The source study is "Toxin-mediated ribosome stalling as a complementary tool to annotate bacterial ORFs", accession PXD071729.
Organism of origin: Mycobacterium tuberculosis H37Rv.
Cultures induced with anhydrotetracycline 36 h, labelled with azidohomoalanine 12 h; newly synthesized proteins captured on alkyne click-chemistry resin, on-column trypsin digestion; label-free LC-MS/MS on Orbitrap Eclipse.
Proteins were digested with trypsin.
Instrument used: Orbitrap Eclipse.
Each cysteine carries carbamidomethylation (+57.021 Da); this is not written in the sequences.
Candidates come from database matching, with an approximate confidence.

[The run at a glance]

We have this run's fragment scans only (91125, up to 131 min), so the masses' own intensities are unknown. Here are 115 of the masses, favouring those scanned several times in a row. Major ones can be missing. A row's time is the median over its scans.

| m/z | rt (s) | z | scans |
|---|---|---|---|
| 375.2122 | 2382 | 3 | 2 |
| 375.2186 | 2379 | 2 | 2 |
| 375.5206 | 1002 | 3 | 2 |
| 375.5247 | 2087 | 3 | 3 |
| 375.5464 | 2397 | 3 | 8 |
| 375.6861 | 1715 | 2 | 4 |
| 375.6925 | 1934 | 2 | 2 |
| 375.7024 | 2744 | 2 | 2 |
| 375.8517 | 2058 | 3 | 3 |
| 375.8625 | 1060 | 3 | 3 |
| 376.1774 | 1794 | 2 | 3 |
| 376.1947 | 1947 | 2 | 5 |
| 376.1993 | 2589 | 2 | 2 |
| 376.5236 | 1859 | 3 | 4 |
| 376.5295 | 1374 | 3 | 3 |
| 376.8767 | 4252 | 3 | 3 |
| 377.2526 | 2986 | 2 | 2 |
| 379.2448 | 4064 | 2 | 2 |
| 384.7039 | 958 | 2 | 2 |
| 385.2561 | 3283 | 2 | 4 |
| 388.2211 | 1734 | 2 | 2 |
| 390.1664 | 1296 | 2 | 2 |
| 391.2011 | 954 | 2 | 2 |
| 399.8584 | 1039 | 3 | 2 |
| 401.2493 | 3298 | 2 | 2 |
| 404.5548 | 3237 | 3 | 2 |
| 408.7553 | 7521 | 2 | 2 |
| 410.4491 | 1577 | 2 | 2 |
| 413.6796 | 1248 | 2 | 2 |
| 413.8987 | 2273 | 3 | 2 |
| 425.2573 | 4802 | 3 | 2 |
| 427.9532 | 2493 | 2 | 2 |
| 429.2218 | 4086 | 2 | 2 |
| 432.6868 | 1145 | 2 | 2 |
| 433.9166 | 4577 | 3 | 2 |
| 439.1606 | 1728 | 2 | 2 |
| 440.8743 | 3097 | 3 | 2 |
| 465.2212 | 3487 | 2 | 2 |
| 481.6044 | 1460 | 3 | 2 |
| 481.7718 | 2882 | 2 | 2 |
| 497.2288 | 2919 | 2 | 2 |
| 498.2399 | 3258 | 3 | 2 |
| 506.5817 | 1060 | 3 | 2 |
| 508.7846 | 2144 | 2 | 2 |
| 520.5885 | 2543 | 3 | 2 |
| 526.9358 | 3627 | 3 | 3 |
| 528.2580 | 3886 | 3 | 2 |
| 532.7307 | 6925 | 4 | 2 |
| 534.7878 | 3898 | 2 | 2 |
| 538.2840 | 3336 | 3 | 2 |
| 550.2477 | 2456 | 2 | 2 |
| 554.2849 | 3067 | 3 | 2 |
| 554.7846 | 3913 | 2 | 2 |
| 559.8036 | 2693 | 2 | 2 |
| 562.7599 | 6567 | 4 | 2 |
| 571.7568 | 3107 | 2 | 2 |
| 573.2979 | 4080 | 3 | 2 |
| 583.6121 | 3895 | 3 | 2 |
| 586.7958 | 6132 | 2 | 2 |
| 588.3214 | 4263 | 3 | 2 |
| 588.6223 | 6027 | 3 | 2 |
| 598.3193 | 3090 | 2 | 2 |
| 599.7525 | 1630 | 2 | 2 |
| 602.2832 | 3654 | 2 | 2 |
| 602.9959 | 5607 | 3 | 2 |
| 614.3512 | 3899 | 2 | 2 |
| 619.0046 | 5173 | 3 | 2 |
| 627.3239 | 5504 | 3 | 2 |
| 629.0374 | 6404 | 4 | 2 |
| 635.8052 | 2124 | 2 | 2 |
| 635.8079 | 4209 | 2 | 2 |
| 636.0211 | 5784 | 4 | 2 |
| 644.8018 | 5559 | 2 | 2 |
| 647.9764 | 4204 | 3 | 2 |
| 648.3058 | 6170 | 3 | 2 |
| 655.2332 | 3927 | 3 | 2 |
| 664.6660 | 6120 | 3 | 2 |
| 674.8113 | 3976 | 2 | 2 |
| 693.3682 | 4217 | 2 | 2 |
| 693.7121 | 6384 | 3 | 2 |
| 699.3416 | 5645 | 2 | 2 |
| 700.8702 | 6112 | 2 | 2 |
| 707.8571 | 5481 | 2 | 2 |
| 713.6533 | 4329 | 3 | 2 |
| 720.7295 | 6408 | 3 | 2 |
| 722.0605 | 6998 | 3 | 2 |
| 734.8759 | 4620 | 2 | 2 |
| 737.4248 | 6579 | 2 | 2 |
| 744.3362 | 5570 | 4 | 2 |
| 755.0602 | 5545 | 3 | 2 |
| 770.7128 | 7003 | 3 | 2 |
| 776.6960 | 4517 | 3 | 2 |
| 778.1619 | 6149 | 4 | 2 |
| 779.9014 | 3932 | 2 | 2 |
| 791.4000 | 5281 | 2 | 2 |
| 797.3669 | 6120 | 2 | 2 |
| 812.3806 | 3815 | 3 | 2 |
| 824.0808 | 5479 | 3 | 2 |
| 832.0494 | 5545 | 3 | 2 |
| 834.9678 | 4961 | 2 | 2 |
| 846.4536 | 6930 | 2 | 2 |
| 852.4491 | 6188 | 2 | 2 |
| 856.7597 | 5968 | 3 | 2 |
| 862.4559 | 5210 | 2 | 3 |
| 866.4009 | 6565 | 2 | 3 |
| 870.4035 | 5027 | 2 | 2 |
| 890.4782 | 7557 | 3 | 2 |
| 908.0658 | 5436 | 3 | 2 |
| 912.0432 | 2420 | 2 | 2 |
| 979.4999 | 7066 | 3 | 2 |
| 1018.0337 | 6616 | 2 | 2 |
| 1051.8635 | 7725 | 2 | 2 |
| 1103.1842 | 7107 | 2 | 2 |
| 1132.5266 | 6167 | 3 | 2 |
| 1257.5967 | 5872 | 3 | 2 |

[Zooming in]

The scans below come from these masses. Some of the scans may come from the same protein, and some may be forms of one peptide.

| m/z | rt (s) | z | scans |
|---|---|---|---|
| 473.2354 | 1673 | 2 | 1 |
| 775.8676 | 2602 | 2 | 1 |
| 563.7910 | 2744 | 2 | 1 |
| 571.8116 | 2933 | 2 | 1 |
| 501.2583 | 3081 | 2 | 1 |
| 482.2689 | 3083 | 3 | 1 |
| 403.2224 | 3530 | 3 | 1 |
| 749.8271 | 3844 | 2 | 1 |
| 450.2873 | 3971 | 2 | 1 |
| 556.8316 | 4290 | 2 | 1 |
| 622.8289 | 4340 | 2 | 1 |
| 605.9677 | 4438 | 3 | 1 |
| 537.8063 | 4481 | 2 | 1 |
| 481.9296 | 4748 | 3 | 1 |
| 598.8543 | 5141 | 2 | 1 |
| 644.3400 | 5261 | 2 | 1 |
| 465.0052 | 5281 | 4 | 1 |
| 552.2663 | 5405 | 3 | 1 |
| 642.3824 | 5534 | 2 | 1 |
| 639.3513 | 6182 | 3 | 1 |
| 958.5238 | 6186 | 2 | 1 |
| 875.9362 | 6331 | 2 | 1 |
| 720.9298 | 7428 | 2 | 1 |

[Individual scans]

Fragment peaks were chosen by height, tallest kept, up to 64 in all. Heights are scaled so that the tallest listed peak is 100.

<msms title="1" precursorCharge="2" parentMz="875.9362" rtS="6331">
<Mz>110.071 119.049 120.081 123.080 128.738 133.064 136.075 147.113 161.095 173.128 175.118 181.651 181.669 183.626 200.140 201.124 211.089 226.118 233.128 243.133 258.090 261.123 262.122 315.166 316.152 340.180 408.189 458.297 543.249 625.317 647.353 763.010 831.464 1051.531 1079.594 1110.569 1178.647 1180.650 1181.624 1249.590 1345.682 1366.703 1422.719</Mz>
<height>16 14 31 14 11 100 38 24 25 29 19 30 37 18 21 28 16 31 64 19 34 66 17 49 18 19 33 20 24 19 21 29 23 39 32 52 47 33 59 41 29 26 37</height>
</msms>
Fragment ions: no assignments
Suggested sequence: no reliable match

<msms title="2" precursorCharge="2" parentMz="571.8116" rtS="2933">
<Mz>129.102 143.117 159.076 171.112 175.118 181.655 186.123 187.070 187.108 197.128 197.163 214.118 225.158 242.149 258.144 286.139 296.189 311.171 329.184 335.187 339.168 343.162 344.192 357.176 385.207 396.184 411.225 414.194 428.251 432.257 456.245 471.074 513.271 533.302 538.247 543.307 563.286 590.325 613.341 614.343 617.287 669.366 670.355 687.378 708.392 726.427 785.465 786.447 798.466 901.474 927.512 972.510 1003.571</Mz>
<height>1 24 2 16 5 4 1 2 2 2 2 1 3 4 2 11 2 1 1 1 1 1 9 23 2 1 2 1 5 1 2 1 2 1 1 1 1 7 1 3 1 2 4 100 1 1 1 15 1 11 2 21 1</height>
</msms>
Fragment ions: 687.378 y7, 143.117 a2, 357.176 b4, 972.510 y10, 171.112 b2, 786.447 y8, 901.474 y9, 286.139 internal-VAD, 344.192 y7(2+), 590.325 y6, 175.118 y1, 428.251 a5, 242.149 b3, 670.355 y7-NH3, 456.245 b5, 258.144 internal-SAV, 159.076 internal-GT, 669.366 y7-H2O, 385.207 internal-VADV, 197.128 internal-VP, 187.070 internal-AD, 339.168 b4-H2O, 329.184 a4, 533.302 y5, 343.162 internal-PGTS, 335.187 y7-H2O(2+), 432.257 y4
Suggested sequence: AVADVPGTSAVR, near certain
Source protein: Iron-sulfur cluster carrier protein (mrp, P9WJN7)

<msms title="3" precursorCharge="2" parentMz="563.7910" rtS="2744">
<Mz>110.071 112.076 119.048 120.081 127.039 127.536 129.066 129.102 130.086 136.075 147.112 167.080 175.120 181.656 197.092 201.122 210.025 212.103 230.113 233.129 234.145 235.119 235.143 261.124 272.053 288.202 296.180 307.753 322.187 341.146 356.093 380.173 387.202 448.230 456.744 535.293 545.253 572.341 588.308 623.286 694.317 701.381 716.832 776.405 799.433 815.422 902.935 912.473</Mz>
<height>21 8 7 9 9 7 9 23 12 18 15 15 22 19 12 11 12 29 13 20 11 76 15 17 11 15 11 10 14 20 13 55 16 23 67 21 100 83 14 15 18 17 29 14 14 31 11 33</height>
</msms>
Fragment ions: 572.341 y6, 456.744 y9(2+), 912.473 y9, 815.422 y8, 129.102 y1-H2O, 448.230 y9-NH3(2+), 341.146 internal-PNE, 701.381 y7, 147.112 y1, 197.092 b2-H2O, 130.086 y1-NH3, 234.145 y2
Suggested sequence: (+42.01)-TAPNEPGALSK, near certain
Source protein: Uncharacterized protein Rv0007 (Rv0007, P9WMA7)

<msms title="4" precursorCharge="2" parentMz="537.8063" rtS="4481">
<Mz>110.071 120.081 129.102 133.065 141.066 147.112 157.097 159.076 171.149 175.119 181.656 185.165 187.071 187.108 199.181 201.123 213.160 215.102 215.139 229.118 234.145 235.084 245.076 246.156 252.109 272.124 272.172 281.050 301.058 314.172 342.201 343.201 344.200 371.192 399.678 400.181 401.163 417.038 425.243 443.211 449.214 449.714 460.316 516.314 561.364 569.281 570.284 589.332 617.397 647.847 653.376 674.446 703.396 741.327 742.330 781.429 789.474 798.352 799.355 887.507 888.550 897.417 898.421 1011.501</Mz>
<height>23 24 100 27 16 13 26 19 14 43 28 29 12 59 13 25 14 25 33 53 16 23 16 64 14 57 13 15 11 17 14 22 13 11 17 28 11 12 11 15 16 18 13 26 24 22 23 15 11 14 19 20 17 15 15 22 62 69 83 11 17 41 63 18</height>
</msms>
Fragment ions: 129.102 y1-H2O, 789.474 y7, 561.364 y5, 674.446 y6, 159.076 a2, 888.550 y8, 234.145 y2, 147.112 y1, 460.316 y4, 187.071 b2, 401.163 b4
Suggested sequence: ADVDITLISK, very likely
Source protein: Type II NADH:quinone oxidoreductase NdhA (ndhA, P95200)
Probable co-eluting peptide: GVDVVEIVGGDAHDAR, charge 3, m/z 536.94; its peaks: 157.097 b2, 175.119 y1, 246.156 y2, 272.124 b3, 371.192 b4, 569.281 y5, 741.327 y7, 798.352 y8, 897.417 y9

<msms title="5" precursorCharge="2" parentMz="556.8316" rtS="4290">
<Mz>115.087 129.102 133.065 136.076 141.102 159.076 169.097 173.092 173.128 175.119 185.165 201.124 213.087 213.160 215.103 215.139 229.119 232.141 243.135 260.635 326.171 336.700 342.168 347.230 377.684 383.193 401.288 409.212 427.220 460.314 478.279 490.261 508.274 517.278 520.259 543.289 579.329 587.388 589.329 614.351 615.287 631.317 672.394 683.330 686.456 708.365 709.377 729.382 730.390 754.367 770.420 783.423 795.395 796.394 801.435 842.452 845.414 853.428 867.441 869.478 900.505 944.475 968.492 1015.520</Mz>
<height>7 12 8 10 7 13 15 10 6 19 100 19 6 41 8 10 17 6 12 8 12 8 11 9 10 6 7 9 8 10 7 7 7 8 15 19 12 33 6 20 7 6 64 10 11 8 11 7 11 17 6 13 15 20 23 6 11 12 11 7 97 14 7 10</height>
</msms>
Fragment ions: 185.165 a2, 900.505 y8, 672.394 y6, 213.160 b2, 801.435 y7, 783.423 y7-H2O, 326.171 internal-VEP, 129.102 y1-H2O, 460.314 y4, 347.230 y3, 336.700 y6(2+), 427.220 internal-PDLT
Suggested sequence: VIVEPDLTVK, near certain
Source protein: Type II NADH:quinone oxidoreductase NdhA (ndhA, P95200)

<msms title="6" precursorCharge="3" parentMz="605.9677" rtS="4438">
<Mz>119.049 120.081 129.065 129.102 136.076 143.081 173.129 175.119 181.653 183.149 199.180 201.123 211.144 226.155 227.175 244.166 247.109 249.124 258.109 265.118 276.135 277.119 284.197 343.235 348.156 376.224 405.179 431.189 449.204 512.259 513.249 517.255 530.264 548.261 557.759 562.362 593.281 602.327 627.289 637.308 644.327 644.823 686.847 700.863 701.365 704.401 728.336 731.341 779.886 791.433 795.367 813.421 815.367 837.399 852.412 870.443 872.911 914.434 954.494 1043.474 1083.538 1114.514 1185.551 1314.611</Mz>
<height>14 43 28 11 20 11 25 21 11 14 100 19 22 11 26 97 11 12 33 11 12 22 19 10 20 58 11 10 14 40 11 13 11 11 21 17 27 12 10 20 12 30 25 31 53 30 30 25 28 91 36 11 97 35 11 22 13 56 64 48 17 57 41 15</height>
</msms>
Fragment ions: 199.180 a2, 815.367 y7, 1114.514 y10, 914.434 y8, 1043.474 y9, 120.081 imm. F, 1185.551 y11, 512.259 y4, 795.367 y15(2+), 728.336 y6, 593.281 y11(2+), 227.175 b2, 731.341 y13(2+), 277.119 internal-FE, 557.759 y10(2+), 175.119 y1, 348.156 internal-AFE, 284.197 b3, 1314.611 y12, 449.204 y8-NH3(2+), 249.124 internal-FE-CO, 276.135 internal-GAF, 405.179 internal-GAFE, 143.081 internal-AA, 627.289 y5
Suggested sequence: ILGAFEAAEVSTDHAER, near certain
Source protein: Type II NADH:quinone oxidoreductase NdhA (ndhA, P95200)
Probable co-eluting peptide: GAEYSVDFVPK, charge 2, m/z 606.30; its peaks: 129.065 b2, 244.166 y2, 258.109 b3, 343.235 y3, 704.401 y6, 791.433 y7, 954.494 y8, 1083.538 y9

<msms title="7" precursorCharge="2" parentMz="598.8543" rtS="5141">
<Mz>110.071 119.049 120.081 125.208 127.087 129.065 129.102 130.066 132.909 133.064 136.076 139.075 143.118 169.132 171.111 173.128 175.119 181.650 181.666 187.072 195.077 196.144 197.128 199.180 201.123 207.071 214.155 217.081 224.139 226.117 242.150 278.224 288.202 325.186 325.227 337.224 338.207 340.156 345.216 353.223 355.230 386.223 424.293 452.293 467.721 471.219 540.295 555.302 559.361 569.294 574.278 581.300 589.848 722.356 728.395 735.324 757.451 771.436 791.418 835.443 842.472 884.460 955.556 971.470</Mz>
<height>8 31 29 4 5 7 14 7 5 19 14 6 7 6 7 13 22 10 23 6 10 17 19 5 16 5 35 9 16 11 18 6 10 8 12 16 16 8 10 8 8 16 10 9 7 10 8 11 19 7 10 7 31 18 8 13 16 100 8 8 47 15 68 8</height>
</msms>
Fragment ions: 771.436 y7, 955.556 y9, 842.472 y8, 214.155 a2, 589.848 p-H2O(2+), 175.119 y1, 559.361 y5, 242.150 b2, 338.207 b3-NH3, 386.223 y7(2+), 224.139 b2-H2O, 337.224 b3-H2O, 217.081 internal-DT, 355.230 b3, 171.111 internal-IG, 143.118 internal-IG-CO
Suggested sequence: QILAPDTLIGR, near certain
Source protein: Thiamine-phosphate synthase (thiE, P9WG75)

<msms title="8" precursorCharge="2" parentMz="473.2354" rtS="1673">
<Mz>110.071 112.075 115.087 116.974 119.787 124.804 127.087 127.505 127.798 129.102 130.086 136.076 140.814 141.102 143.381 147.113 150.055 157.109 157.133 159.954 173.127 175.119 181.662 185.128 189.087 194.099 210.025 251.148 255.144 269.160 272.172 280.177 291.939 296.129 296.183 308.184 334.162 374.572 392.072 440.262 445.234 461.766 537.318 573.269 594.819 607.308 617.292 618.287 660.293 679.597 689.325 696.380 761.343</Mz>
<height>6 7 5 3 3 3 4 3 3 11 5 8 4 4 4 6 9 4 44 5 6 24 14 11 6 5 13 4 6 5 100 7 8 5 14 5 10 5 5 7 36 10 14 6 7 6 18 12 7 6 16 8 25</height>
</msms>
Fragment ions: 272.172 y2, 157.133 a2, 761.343 y7, 175.119 y1, 185.128 b2, 660.293 y6, 573.269 y5, 255.144 y2-NH3, 157.109 y1-H2O
Suggested sequence: AITSADDPR, near certain
Source protein: Thiamine-phosphate synthase (thiE, P9WG75)

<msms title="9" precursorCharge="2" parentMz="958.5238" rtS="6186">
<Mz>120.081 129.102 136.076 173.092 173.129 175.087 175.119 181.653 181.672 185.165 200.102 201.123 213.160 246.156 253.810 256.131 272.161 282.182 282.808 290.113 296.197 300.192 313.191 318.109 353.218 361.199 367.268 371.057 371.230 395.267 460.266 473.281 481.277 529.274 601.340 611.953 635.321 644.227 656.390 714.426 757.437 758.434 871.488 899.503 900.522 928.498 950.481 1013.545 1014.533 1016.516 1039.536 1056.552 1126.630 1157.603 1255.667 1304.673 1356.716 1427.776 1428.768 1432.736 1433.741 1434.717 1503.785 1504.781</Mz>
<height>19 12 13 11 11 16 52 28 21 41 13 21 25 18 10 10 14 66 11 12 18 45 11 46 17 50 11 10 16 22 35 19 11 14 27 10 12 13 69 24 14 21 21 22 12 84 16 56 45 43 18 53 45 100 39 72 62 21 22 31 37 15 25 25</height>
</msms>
Fragment ions: 1157.603 y10, 928.498 y8, 1304.673 y11, 656.390 y5, 282.182 b3-H2O, 1056.552 y9, 175.119 y1, 361.199 y2, 300.192 b3, 185.165 a2, 1433.741 y12 iso1, 460.266 y3, 1432.736 y12, 213.160 b2, 1504.781 y13 iso1, 1503.785 y13, 395.267 b4-H2O, 871.488 y7, 201.123 internal-IS, 120.081 imm. F, 1039.536 y9-NH3, 296.197 internal-PVV, 272.161 internal-SIA, 757.437 y6, 200.102 internal-AQ, 173.129 internal-IS-CO
Suggested sequence: VISIAQFTQGNTPVVWR, near certain
Source protein: Iron-sulfur cluster carrier protein (mrp, P9WJN7)

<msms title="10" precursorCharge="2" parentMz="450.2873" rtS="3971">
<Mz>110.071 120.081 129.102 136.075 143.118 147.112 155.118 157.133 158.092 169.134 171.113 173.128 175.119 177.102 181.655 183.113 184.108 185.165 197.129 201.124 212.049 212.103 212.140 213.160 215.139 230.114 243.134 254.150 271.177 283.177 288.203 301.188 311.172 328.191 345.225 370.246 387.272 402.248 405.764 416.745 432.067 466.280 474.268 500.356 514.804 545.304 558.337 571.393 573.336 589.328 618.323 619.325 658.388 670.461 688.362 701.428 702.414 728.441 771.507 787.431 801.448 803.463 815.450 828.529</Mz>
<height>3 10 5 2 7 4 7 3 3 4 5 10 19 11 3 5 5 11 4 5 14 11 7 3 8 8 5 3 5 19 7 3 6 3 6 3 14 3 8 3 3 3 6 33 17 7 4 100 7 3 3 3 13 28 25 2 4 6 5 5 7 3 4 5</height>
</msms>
Fragment ions: 571.393 y5, 500.356 y4, 670.461 y6, 175.119 y1, 387.272 y3, 185.165 internal-LV-CO, 212.103 b3-H2O, 173.128 internal-TV-CO, 230.114 b3, 405.764 y8-H2O(2+), 143.118 internal-VA-CO, 288.203 y2, 311.172 b4-H2O, 271.177 y2-NH3, 828.529 y8, 183.113 internal-TV-H2O, 771.507 y7, 201.124 internal-TV, 171.113 internal-VA, 158.092 y1-NH3, 213.160 internal-LV, 370.246 y3-NH3
Suggested sequence: AGTVALVIR, near certain
Source protein: Ribosome maturation factor RimP (rimP, P9WH17)

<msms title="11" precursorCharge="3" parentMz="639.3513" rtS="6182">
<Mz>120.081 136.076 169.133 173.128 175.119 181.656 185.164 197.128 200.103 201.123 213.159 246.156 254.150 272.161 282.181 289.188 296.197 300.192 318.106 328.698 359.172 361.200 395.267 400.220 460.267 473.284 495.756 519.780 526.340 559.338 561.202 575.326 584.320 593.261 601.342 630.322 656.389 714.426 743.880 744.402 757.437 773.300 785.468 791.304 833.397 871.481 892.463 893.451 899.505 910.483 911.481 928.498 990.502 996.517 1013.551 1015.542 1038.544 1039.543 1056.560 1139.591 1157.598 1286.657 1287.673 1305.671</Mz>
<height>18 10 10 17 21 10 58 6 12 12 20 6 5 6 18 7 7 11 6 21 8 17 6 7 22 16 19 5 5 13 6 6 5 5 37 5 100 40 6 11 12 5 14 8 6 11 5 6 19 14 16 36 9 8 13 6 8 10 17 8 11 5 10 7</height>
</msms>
The same neutral mass as scan 9, in a different charge state and at about the same time. Shared peaks include that scan's y2, y3, y5, y6, y7, y8, y9 and y10.
Fragment ions: 656.389 y5, 185.164 a2, 928.498 y8, 460.267 y3, 328.698 y5(2+), 175.119 y1, 213.159 b2, 120.081 imm. F, 282.181 b3-H2O, 173.128 internal-IS-CO, 361.200 y2, 1056.560 y9, 911.481 y8-NH3, 910.483 y8-H2O, 559.338 y4, 201.123 internal-IS, 200.103 internal-AQ, 757.437 y6, 300.192 b3, 871.481 y7, 1157.598 y10, 169.133 internal-PV-CO, 1139.591 y10-H2O, 1038.544 y9-H2O, 400.220 internal-SIAQ, 296.197 internal-PVV, 272.161 internal-SIA, 395.267 b4-H2O, 743.880 y13-NH3(2+), 197.128 internal-PV, 1286.657 y11-H2O, 254.150 internal-SIA-H2O, 519.780 y9-H2O(2+)
Suggested sequence: VISIAQFTQGNTPVVWR, near certain
Source protein: Iron-sulfur cluster carrier protein (mrp, P9WJN7)

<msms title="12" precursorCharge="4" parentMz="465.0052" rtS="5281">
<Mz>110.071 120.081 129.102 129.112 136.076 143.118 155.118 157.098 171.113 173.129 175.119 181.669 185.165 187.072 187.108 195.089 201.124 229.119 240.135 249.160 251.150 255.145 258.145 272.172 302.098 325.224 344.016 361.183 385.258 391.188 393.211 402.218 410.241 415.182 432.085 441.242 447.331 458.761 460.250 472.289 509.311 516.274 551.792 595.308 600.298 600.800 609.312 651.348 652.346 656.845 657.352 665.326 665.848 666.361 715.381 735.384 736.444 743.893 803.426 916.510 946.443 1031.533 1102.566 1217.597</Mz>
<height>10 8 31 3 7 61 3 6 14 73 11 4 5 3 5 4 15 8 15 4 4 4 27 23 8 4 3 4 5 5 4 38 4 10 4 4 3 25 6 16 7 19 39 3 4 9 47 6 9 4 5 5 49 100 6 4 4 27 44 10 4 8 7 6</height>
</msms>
Fragment ions: 666.361 y6, 173.129 internal-LS-CO, 143.118 a2, 665.848 y12(2+), 609.312 y11(2+), 803.426 y7, 551.792 y10(2+), 402.218 y7(2+), 129.102 internal-GV-CO, 258.145 b3, 743.893 y14(2+), 458.761 y8(2+), 272.172 y2, 516.274 y9(2+), 472.289 y4, 240.135 b3-H2O, 201.124 internal-LS, 171.113 b2, 175.119 y1, 110.071 imm. H, 415.182 internal-LDAD, 916.510 y8, 1031.533 y9, 302.098 internal-DAD, 229.119 internal-LD, 1102.566 y10, 509.311 b6-H2O, 1217.597 y11, 157.098 internal-GV, 715.381 y13(2+), 657.352 y12-H2O(2+) iso1, 385.258 y3, 656.845 y12-H2O(2+), 195.089 internal-HG, 393.211 y7-H2O(2+), 255.145 y2-NH3, 600.298 y11-H2O(2+), 251.150 internal-IH, 735.384 y14-NH3(2+), 410.241 b5-H2O, 129.112 imm. R, 187.072 internal-DA
Suggested sequence: GLSIGVLDADIHGHSIPR, near certain
Source protein: Iron-sulfur cluster carrier protein (mrp, P9WJN7)

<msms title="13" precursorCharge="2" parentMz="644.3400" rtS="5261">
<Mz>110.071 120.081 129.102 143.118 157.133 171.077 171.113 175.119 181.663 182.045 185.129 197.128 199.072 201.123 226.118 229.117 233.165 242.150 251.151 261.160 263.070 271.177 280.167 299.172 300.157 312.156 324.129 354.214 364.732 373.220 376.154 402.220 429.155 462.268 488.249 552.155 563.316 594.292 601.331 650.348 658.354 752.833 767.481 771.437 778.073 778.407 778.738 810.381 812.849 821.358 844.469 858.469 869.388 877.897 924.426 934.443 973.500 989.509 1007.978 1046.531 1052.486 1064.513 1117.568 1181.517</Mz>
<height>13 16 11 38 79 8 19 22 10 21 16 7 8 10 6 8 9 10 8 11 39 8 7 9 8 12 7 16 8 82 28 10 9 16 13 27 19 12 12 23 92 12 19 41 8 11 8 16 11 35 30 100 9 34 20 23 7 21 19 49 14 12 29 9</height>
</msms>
Fragment ions: 858.469 y8, 658.354 y6, 373.220 y3, 1046.531 y10, 771.437 y7, 143.118 a2, 1117.568 y11, 175.119 y1, 989.509 y9, 171.113 b2, 488.249 y4, 601.331 y5, 242.150 b3, 201.123 internal-SL, 299.172 b4, 271.177 a4, 229.117 internal-LD
Suggested sequence: GLAGMSLGLDPTR, near certain
Source protein: Iron-sulfur cluster carrier protein (mrp, P9WJN7)
Probable co-eluting peptide: ALDM(+15.99)LFILHADHEQNCSTSTVR, charge 4, m/z 644.31; its peaks: 185.129 b2, 300.157 b3, 462.268 y4, 563.316 y5, 650.348 y6, 810.381 y7, 924.426 y8, 1052.486 y9, 1181.517 y10

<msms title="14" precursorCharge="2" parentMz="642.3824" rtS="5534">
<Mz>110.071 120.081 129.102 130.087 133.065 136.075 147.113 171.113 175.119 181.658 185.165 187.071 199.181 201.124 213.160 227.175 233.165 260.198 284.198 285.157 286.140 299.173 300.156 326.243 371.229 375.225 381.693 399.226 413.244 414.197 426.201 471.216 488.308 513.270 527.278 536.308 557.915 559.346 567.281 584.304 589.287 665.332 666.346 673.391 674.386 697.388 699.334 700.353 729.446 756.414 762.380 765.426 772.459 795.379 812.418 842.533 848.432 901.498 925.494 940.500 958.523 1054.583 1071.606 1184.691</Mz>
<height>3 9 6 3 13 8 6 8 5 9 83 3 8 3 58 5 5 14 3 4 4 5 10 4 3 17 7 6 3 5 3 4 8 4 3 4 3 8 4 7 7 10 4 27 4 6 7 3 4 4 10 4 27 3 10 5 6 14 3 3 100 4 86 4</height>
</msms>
Fragment ions: 958.523 y9, 1071.606 y10, 185.165 a2, 213.160 b2, 673.391 y6, 772.459 y7, 375.225 y3, 901.498 y8, 260.198 y2, 300.156 internal-LGE, 171.113 internal-LG, 488.308 y4, 199.181 internal-LL-CO, 559.346 y5, 129.102 y1-H2O, 399.226 internal-LGEV, 147.113 y1, 414.197 internal-EVNA, 299.173 internal-NAI, 227.175 internal-LL, 1184.691 y11, 326.243 b3, 536.308 y10(2+), 1054.583 y10-NH3, 286.140 internal-GEV, 285.157 internal-VNA, 130.087 y1-NH3, 284.198 internal-LLG, 187.071 internal-GE
Suggested sequence: VLLGEVNAIDLK, near certain
Source protein: Type II NADH:quinone oxidoreductase NdhA (ndhA, P95200)

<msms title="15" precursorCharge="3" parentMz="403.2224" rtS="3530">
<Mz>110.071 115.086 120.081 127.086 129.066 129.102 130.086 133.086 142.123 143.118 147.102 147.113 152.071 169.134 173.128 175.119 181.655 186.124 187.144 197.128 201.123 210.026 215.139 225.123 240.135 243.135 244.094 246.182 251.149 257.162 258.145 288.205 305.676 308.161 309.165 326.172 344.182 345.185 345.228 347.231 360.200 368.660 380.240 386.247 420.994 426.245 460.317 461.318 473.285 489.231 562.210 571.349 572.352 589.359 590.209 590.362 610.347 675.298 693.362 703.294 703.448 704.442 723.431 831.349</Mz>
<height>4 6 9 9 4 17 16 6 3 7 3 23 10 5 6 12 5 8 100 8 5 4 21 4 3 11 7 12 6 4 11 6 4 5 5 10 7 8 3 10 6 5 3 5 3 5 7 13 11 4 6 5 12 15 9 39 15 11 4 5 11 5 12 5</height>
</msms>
Fragment ions: 610.347 y5, 175.119 y1, 723.431 y6, 473.285 y4, 115.086 a2, 360.200 y3, 110.071 imm. H, 305.676 y5(2+)
Suggested sequence: AAGADVLHLGQR, very likely
Source protein: Thiamine-phosphate synthase (thiE, P9WG75)
Probable co-eluting peptide: TLELTVK, charge 2, m/z 402.25; its peaks: 147.113 y1, 215.139 b2, 246.182 y2, 344.182 b3, 347.231 y3, 460.317 y4, 589.359 y5

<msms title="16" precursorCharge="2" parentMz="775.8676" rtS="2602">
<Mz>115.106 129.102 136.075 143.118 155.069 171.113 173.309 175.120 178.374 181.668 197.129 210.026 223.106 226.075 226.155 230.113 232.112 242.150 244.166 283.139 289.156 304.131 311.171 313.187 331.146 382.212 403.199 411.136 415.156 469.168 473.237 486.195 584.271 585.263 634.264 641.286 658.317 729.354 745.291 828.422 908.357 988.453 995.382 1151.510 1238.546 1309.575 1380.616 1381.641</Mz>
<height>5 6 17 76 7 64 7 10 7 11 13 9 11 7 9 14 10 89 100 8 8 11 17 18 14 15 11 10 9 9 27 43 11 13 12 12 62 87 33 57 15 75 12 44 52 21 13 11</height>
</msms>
Fragment ions: 244.166 y2, 242.150 b3, 729.354 y7, 143.118 a2, 988.453 y9, 171.113 b2, 658.317 y6, 828.422 y8, 1238.546 y11, 1151.510 y10, 473.237 y4, 1309.575 y12, 313.187 b4, 136.075 imm. Y, 382.212 b5-H2O, 331.146 internal-CVA, 230.113 internal-AAS, 1380.616 y13, 641.286 y6-NH3, 584.271 y5-NH3, 411.136 internal-SYC, 415.156 internal-GQND, 226.155 y2-H2O, 129.102 y1-H2O
Suggested sequence: AVAASYCVAGQNDPK, near certain
Source protein: Serine/threonine-protein kinase PknE (pknE, P9WI77)

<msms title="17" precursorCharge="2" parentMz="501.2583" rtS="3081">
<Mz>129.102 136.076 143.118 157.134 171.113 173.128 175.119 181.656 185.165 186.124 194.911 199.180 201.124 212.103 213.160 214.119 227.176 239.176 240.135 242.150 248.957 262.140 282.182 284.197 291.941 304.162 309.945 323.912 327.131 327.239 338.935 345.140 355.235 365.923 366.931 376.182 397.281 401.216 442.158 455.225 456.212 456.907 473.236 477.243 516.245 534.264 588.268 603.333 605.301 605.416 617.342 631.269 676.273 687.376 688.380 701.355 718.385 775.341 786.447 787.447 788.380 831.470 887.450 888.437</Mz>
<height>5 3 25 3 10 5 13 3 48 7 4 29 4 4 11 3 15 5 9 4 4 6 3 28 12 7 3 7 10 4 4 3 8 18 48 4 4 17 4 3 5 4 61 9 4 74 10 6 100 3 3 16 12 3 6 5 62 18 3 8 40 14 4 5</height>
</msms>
Fragment ions: no assignments
Suggested sequence: no confident match
Some peaks fit a peptide that may have been co-isolated: GIILAGGSGTR, charge 2, m/z 501.29; its peaks: 171.113 b2, 175.119 y1, 284.197 b3, 397.281 b4, 477.243 y5, 534.264 y6, 605.301 y7, 718.385 y8, 831.470 y9

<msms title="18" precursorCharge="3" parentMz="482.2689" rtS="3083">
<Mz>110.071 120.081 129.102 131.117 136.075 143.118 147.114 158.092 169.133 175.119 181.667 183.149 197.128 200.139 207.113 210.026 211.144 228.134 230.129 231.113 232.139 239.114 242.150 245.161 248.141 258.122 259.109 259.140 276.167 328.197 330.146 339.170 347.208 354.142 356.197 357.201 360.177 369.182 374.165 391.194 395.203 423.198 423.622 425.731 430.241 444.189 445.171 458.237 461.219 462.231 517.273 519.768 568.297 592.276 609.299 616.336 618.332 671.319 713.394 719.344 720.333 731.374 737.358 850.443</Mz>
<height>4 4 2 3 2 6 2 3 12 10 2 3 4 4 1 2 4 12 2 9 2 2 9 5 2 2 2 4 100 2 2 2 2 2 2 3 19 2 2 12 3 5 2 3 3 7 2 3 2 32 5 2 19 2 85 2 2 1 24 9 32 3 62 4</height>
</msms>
Fragment ions: 276.167 y2, 713.394 y7, 568.297 y11(2+), 175.119 y1, 423.198 internal-PSTH, 517.273 y5, 110.071 imm. H, 259.140 y5(2+), 211.144 b2, 357.201 y7(2+), 183.149 a2, 425.731 y8(2+), 430.241 y4, 158.092 y1-NH3, 616.336 y6, 519.768 y10(2+), 207.113 y4-NH3(2+)
Suggested sequence: LPVPSTHPVSPGTR, near certain
Source protein: Serine/threonine-protein kinase PknE (pknE, P9WI77)
Probable co-eluting peptide: GGIQFADTR, charge 2, m/z 482.75; its peaks: 228.134 b3, 391.194 y3, 462.231 y4, 609.299 y5, 737.358 y6, 850.443 y7

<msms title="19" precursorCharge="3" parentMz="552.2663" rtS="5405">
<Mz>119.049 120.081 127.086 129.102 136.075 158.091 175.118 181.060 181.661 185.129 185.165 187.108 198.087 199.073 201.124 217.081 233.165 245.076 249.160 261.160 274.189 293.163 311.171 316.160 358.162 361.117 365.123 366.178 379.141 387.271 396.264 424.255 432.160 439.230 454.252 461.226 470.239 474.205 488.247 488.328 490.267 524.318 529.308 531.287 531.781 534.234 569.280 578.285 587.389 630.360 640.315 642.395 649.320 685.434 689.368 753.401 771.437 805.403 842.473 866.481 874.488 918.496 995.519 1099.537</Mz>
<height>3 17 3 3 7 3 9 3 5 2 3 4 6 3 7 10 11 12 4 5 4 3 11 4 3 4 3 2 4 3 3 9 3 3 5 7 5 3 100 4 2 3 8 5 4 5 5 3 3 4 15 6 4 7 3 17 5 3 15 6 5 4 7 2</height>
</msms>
Fragment ions: 753.401 y7, 640.315 y6, 245.076 b2, 217.081 a2, 175.118 y1, 995.519 y9, 866.481 y8, 454.252 y4, 569.280 y5, 361.117 internal-ACE, 649.320 y12(2+), 158.091 y1-NH3, 358.162 b3, 578.285 y10(2+), 474.205 internal-ACEI
Suggested sequence: DELAACEILADAAHR, near certain
Source protein: Thiamine-phosphate synthase (thiE, P9WG75)
Probable co-eluting peptide: FLAELGSLPR, charge 2, m/z 551.82; its peaks: 261.160 b2, 529.308 y5, 642.395 y6, 771.437 y7, 842.473 y8

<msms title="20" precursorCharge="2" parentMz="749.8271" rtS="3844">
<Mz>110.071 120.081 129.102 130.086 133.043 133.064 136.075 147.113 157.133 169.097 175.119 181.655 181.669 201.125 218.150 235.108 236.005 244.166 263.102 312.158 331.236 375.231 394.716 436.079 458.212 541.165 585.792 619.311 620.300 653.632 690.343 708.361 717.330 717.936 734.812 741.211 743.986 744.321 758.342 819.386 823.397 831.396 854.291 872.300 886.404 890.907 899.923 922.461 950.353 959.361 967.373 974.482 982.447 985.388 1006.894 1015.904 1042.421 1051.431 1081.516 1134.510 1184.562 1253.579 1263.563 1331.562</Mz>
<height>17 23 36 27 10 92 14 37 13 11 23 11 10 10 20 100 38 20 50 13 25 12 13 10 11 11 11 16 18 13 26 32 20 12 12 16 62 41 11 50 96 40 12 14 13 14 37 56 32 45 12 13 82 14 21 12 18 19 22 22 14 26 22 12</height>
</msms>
Fragment ions: 982.447 y8, 819.386 y7, 1253.579 y11, 690.343 y6, 175.119 y1, 1081.516 y9, 619.311 y5, 136.075 imm. Y, 375.231 y3
Suggested sequence: GGMGDVYEAEDTVR, near certain
Source protein: Serine/threonine-protein kinase PknE (pknE, P9WI77)

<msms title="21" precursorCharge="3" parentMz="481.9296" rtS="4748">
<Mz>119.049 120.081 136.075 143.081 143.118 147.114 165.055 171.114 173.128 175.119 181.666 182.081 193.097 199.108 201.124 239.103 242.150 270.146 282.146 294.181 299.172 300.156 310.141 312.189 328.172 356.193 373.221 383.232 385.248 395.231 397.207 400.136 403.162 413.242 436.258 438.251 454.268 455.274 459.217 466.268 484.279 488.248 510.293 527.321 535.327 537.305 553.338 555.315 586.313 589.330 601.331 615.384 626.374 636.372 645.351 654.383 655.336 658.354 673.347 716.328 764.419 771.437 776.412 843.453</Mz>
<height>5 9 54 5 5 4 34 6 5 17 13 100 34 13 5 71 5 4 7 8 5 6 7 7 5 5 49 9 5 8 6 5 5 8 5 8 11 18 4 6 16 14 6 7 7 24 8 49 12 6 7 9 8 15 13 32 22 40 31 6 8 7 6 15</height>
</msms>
Against scan 13, the neutral mass is about 156.10 Da heavier. Shared peaks include scan 13's y1, y3, y4, y5, y6 and y7. Shifted by that mass: that scan's b4 to 455.274 (b5 here).
Fragment ions: 373.221 y3, 658.354 y6, 673.347 b7, 655.336 b7-H2O, 455.274 b5, 175.119 y1, 843.453 b9, 488.248 y4, 645.351 a7, 586.313 b6, 438.251 b5-NH3, 601.331 y5, 771.437 y7, 242.150 internal-GLA, 299.172 internal-GLAG, 328.172 b7-H2O(2+), 356.193 y3-NH3
Suggested sequence: RGLAGMSLGLDPTR, near certain
Source protein: Iron-sulfur cluster carrier protein (mrp, P9WJN7)

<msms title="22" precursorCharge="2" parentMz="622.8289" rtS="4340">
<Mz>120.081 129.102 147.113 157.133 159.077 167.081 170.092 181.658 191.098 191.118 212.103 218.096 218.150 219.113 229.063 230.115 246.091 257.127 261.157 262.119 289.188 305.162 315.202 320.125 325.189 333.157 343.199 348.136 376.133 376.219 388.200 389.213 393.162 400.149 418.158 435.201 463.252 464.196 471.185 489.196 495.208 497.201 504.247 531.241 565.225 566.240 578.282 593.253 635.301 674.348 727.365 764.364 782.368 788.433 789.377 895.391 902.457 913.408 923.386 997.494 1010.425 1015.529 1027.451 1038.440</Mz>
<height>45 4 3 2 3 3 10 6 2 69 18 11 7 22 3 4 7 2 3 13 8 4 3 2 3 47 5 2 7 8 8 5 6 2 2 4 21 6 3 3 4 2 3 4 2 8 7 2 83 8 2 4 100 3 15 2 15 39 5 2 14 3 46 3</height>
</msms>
Fragment ions: 212.103 b3-H2O, 789.377 y8, 902.457 y9, 674.348 y7, 389.213 y4, 343.199 b4, 129.102 y1-H2O, 230.115 b3, 1015.529 y10, 315.202 a4, 147.113 y1, 261.157 y2, 325.189 b4-H2O, 159.077 b2, 504.247 y5
Suggested sequence: ASALLDGLDGANK, very likely
Source protein: Ribosome maturation factor RimP (rimP, P9WH17)
Probable co-eluting peptide: AFNMFGDSSAAK, charge 2, m/z 623.28; its peaks: 218.150 y2, 219.113 b2, 289.188 y3, 333.157 b3, 376.219 y4, 463.252 y5, 464.196 b4, 578.282 y6, 635.301 y7, 782.368 y8, 913.408 y9, 1027.451 y10

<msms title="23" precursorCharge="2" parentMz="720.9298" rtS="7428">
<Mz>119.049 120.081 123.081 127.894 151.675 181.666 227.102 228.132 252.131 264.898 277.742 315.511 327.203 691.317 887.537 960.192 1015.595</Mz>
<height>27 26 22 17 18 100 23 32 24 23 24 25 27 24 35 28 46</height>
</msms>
Fragment ions: 1015.595 y9, 887.537 y8, 228.132 b2, 327.203 b3
Suggested sequence: INVVQALSNLLTR, very likely
Source protein: Probable methylmalonyl-CoA mutase small subunit (mutA, P9WJK7)

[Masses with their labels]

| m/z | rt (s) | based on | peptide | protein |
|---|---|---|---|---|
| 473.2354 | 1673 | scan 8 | AITSADDPR | thiE |
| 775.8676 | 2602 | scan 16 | AVAASYCVAGQNDPK | pknE |
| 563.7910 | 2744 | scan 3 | (+42.01)-TAPNEPGALSK | Rv0007 |
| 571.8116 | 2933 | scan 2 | AVADVPGTSAVR | mrp |
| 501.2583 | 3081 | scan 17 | unlabelled | - |
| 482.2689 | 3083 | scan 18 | LPVPSTHPVSPGTR | pknE |
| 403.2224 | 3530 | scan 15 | AAGADVLHLGQR | thiE |
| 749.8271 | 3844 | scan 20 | GGMGDVYEAEDTVR | pknE |
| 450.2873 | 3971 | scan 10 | AGTVALVIR | rimP |
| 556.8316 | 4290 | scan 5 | VIVEPDLTVK | ndhA |
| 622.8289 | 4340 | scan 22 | ASALLDGLDGANK | rimP |
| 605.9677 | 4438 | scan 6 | ILGAFEAAEVSTDHAER | ndhA |
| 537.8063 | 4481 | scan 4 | ADVDITLISK | ndhA |
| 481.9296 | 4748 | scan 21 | RGLAGMSLGLDPTR | mrp |
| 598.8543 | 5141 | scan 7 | QILAPDTLIGR | thiE |
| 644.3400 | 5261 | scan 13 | GLAGMSLGLDPTR | mrp |
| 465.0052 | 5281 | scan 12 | GLSIGVLDADIHGHSIPR | mrp |
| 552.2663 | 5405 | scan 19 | DELAACEILADAAHR | thiE |
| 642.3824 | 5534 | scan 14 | VLLGEVNAIDLK | ndhA |
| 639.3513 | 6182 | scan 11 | VISIAQFTQGNTPVVWR | mrp |
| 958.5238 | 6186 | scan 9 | VISIAQFTQGNTPVVWR | mrp |
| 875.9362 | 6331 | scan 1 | unlabelled | - |
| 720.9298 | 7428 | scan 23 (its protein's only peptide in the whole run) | INVVQALSNLLTR | mutA (rests on one peptide) |

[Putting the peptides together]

- Scans 2, 9, 11, 12, 13 and 21: 5 peptides of Iron-sulfur cluster carrier protein (mrp, P9WJN7). These scans cover residues 70-81, 146-163, 188-204 and 367-380 of its 381 residues.
- Scans 4, 5, 6 and 14: 4 peptides of Type II NADH:quinone oxidoreductase NdhA (ndhA, P95200). These scans cover residues 36-45, 84-95, 151-167 and 304-313 of its 470 residues.
- Scans 7, 8, 15 and 19: 4 peptides of Thiamine-phosphate synthase (thiE, P9WG75). These scans cover residues 59-73, 89-100, 109-119 and 200-208 of its 222 residues.
- Scans 10 and 22: 2 peptides of Ribosome maturation factor RimP (rimP, P9WH17). These scans cover residues 62-74 and 125-133 of its 183 residues.
- Scans 16, 18 and 20: 3 peptides of Serine/threonine-protein kinase PknE (pknE, P9WI77). These scans cover residues 25-38, 295-308 and 455-469 of its 566 residues.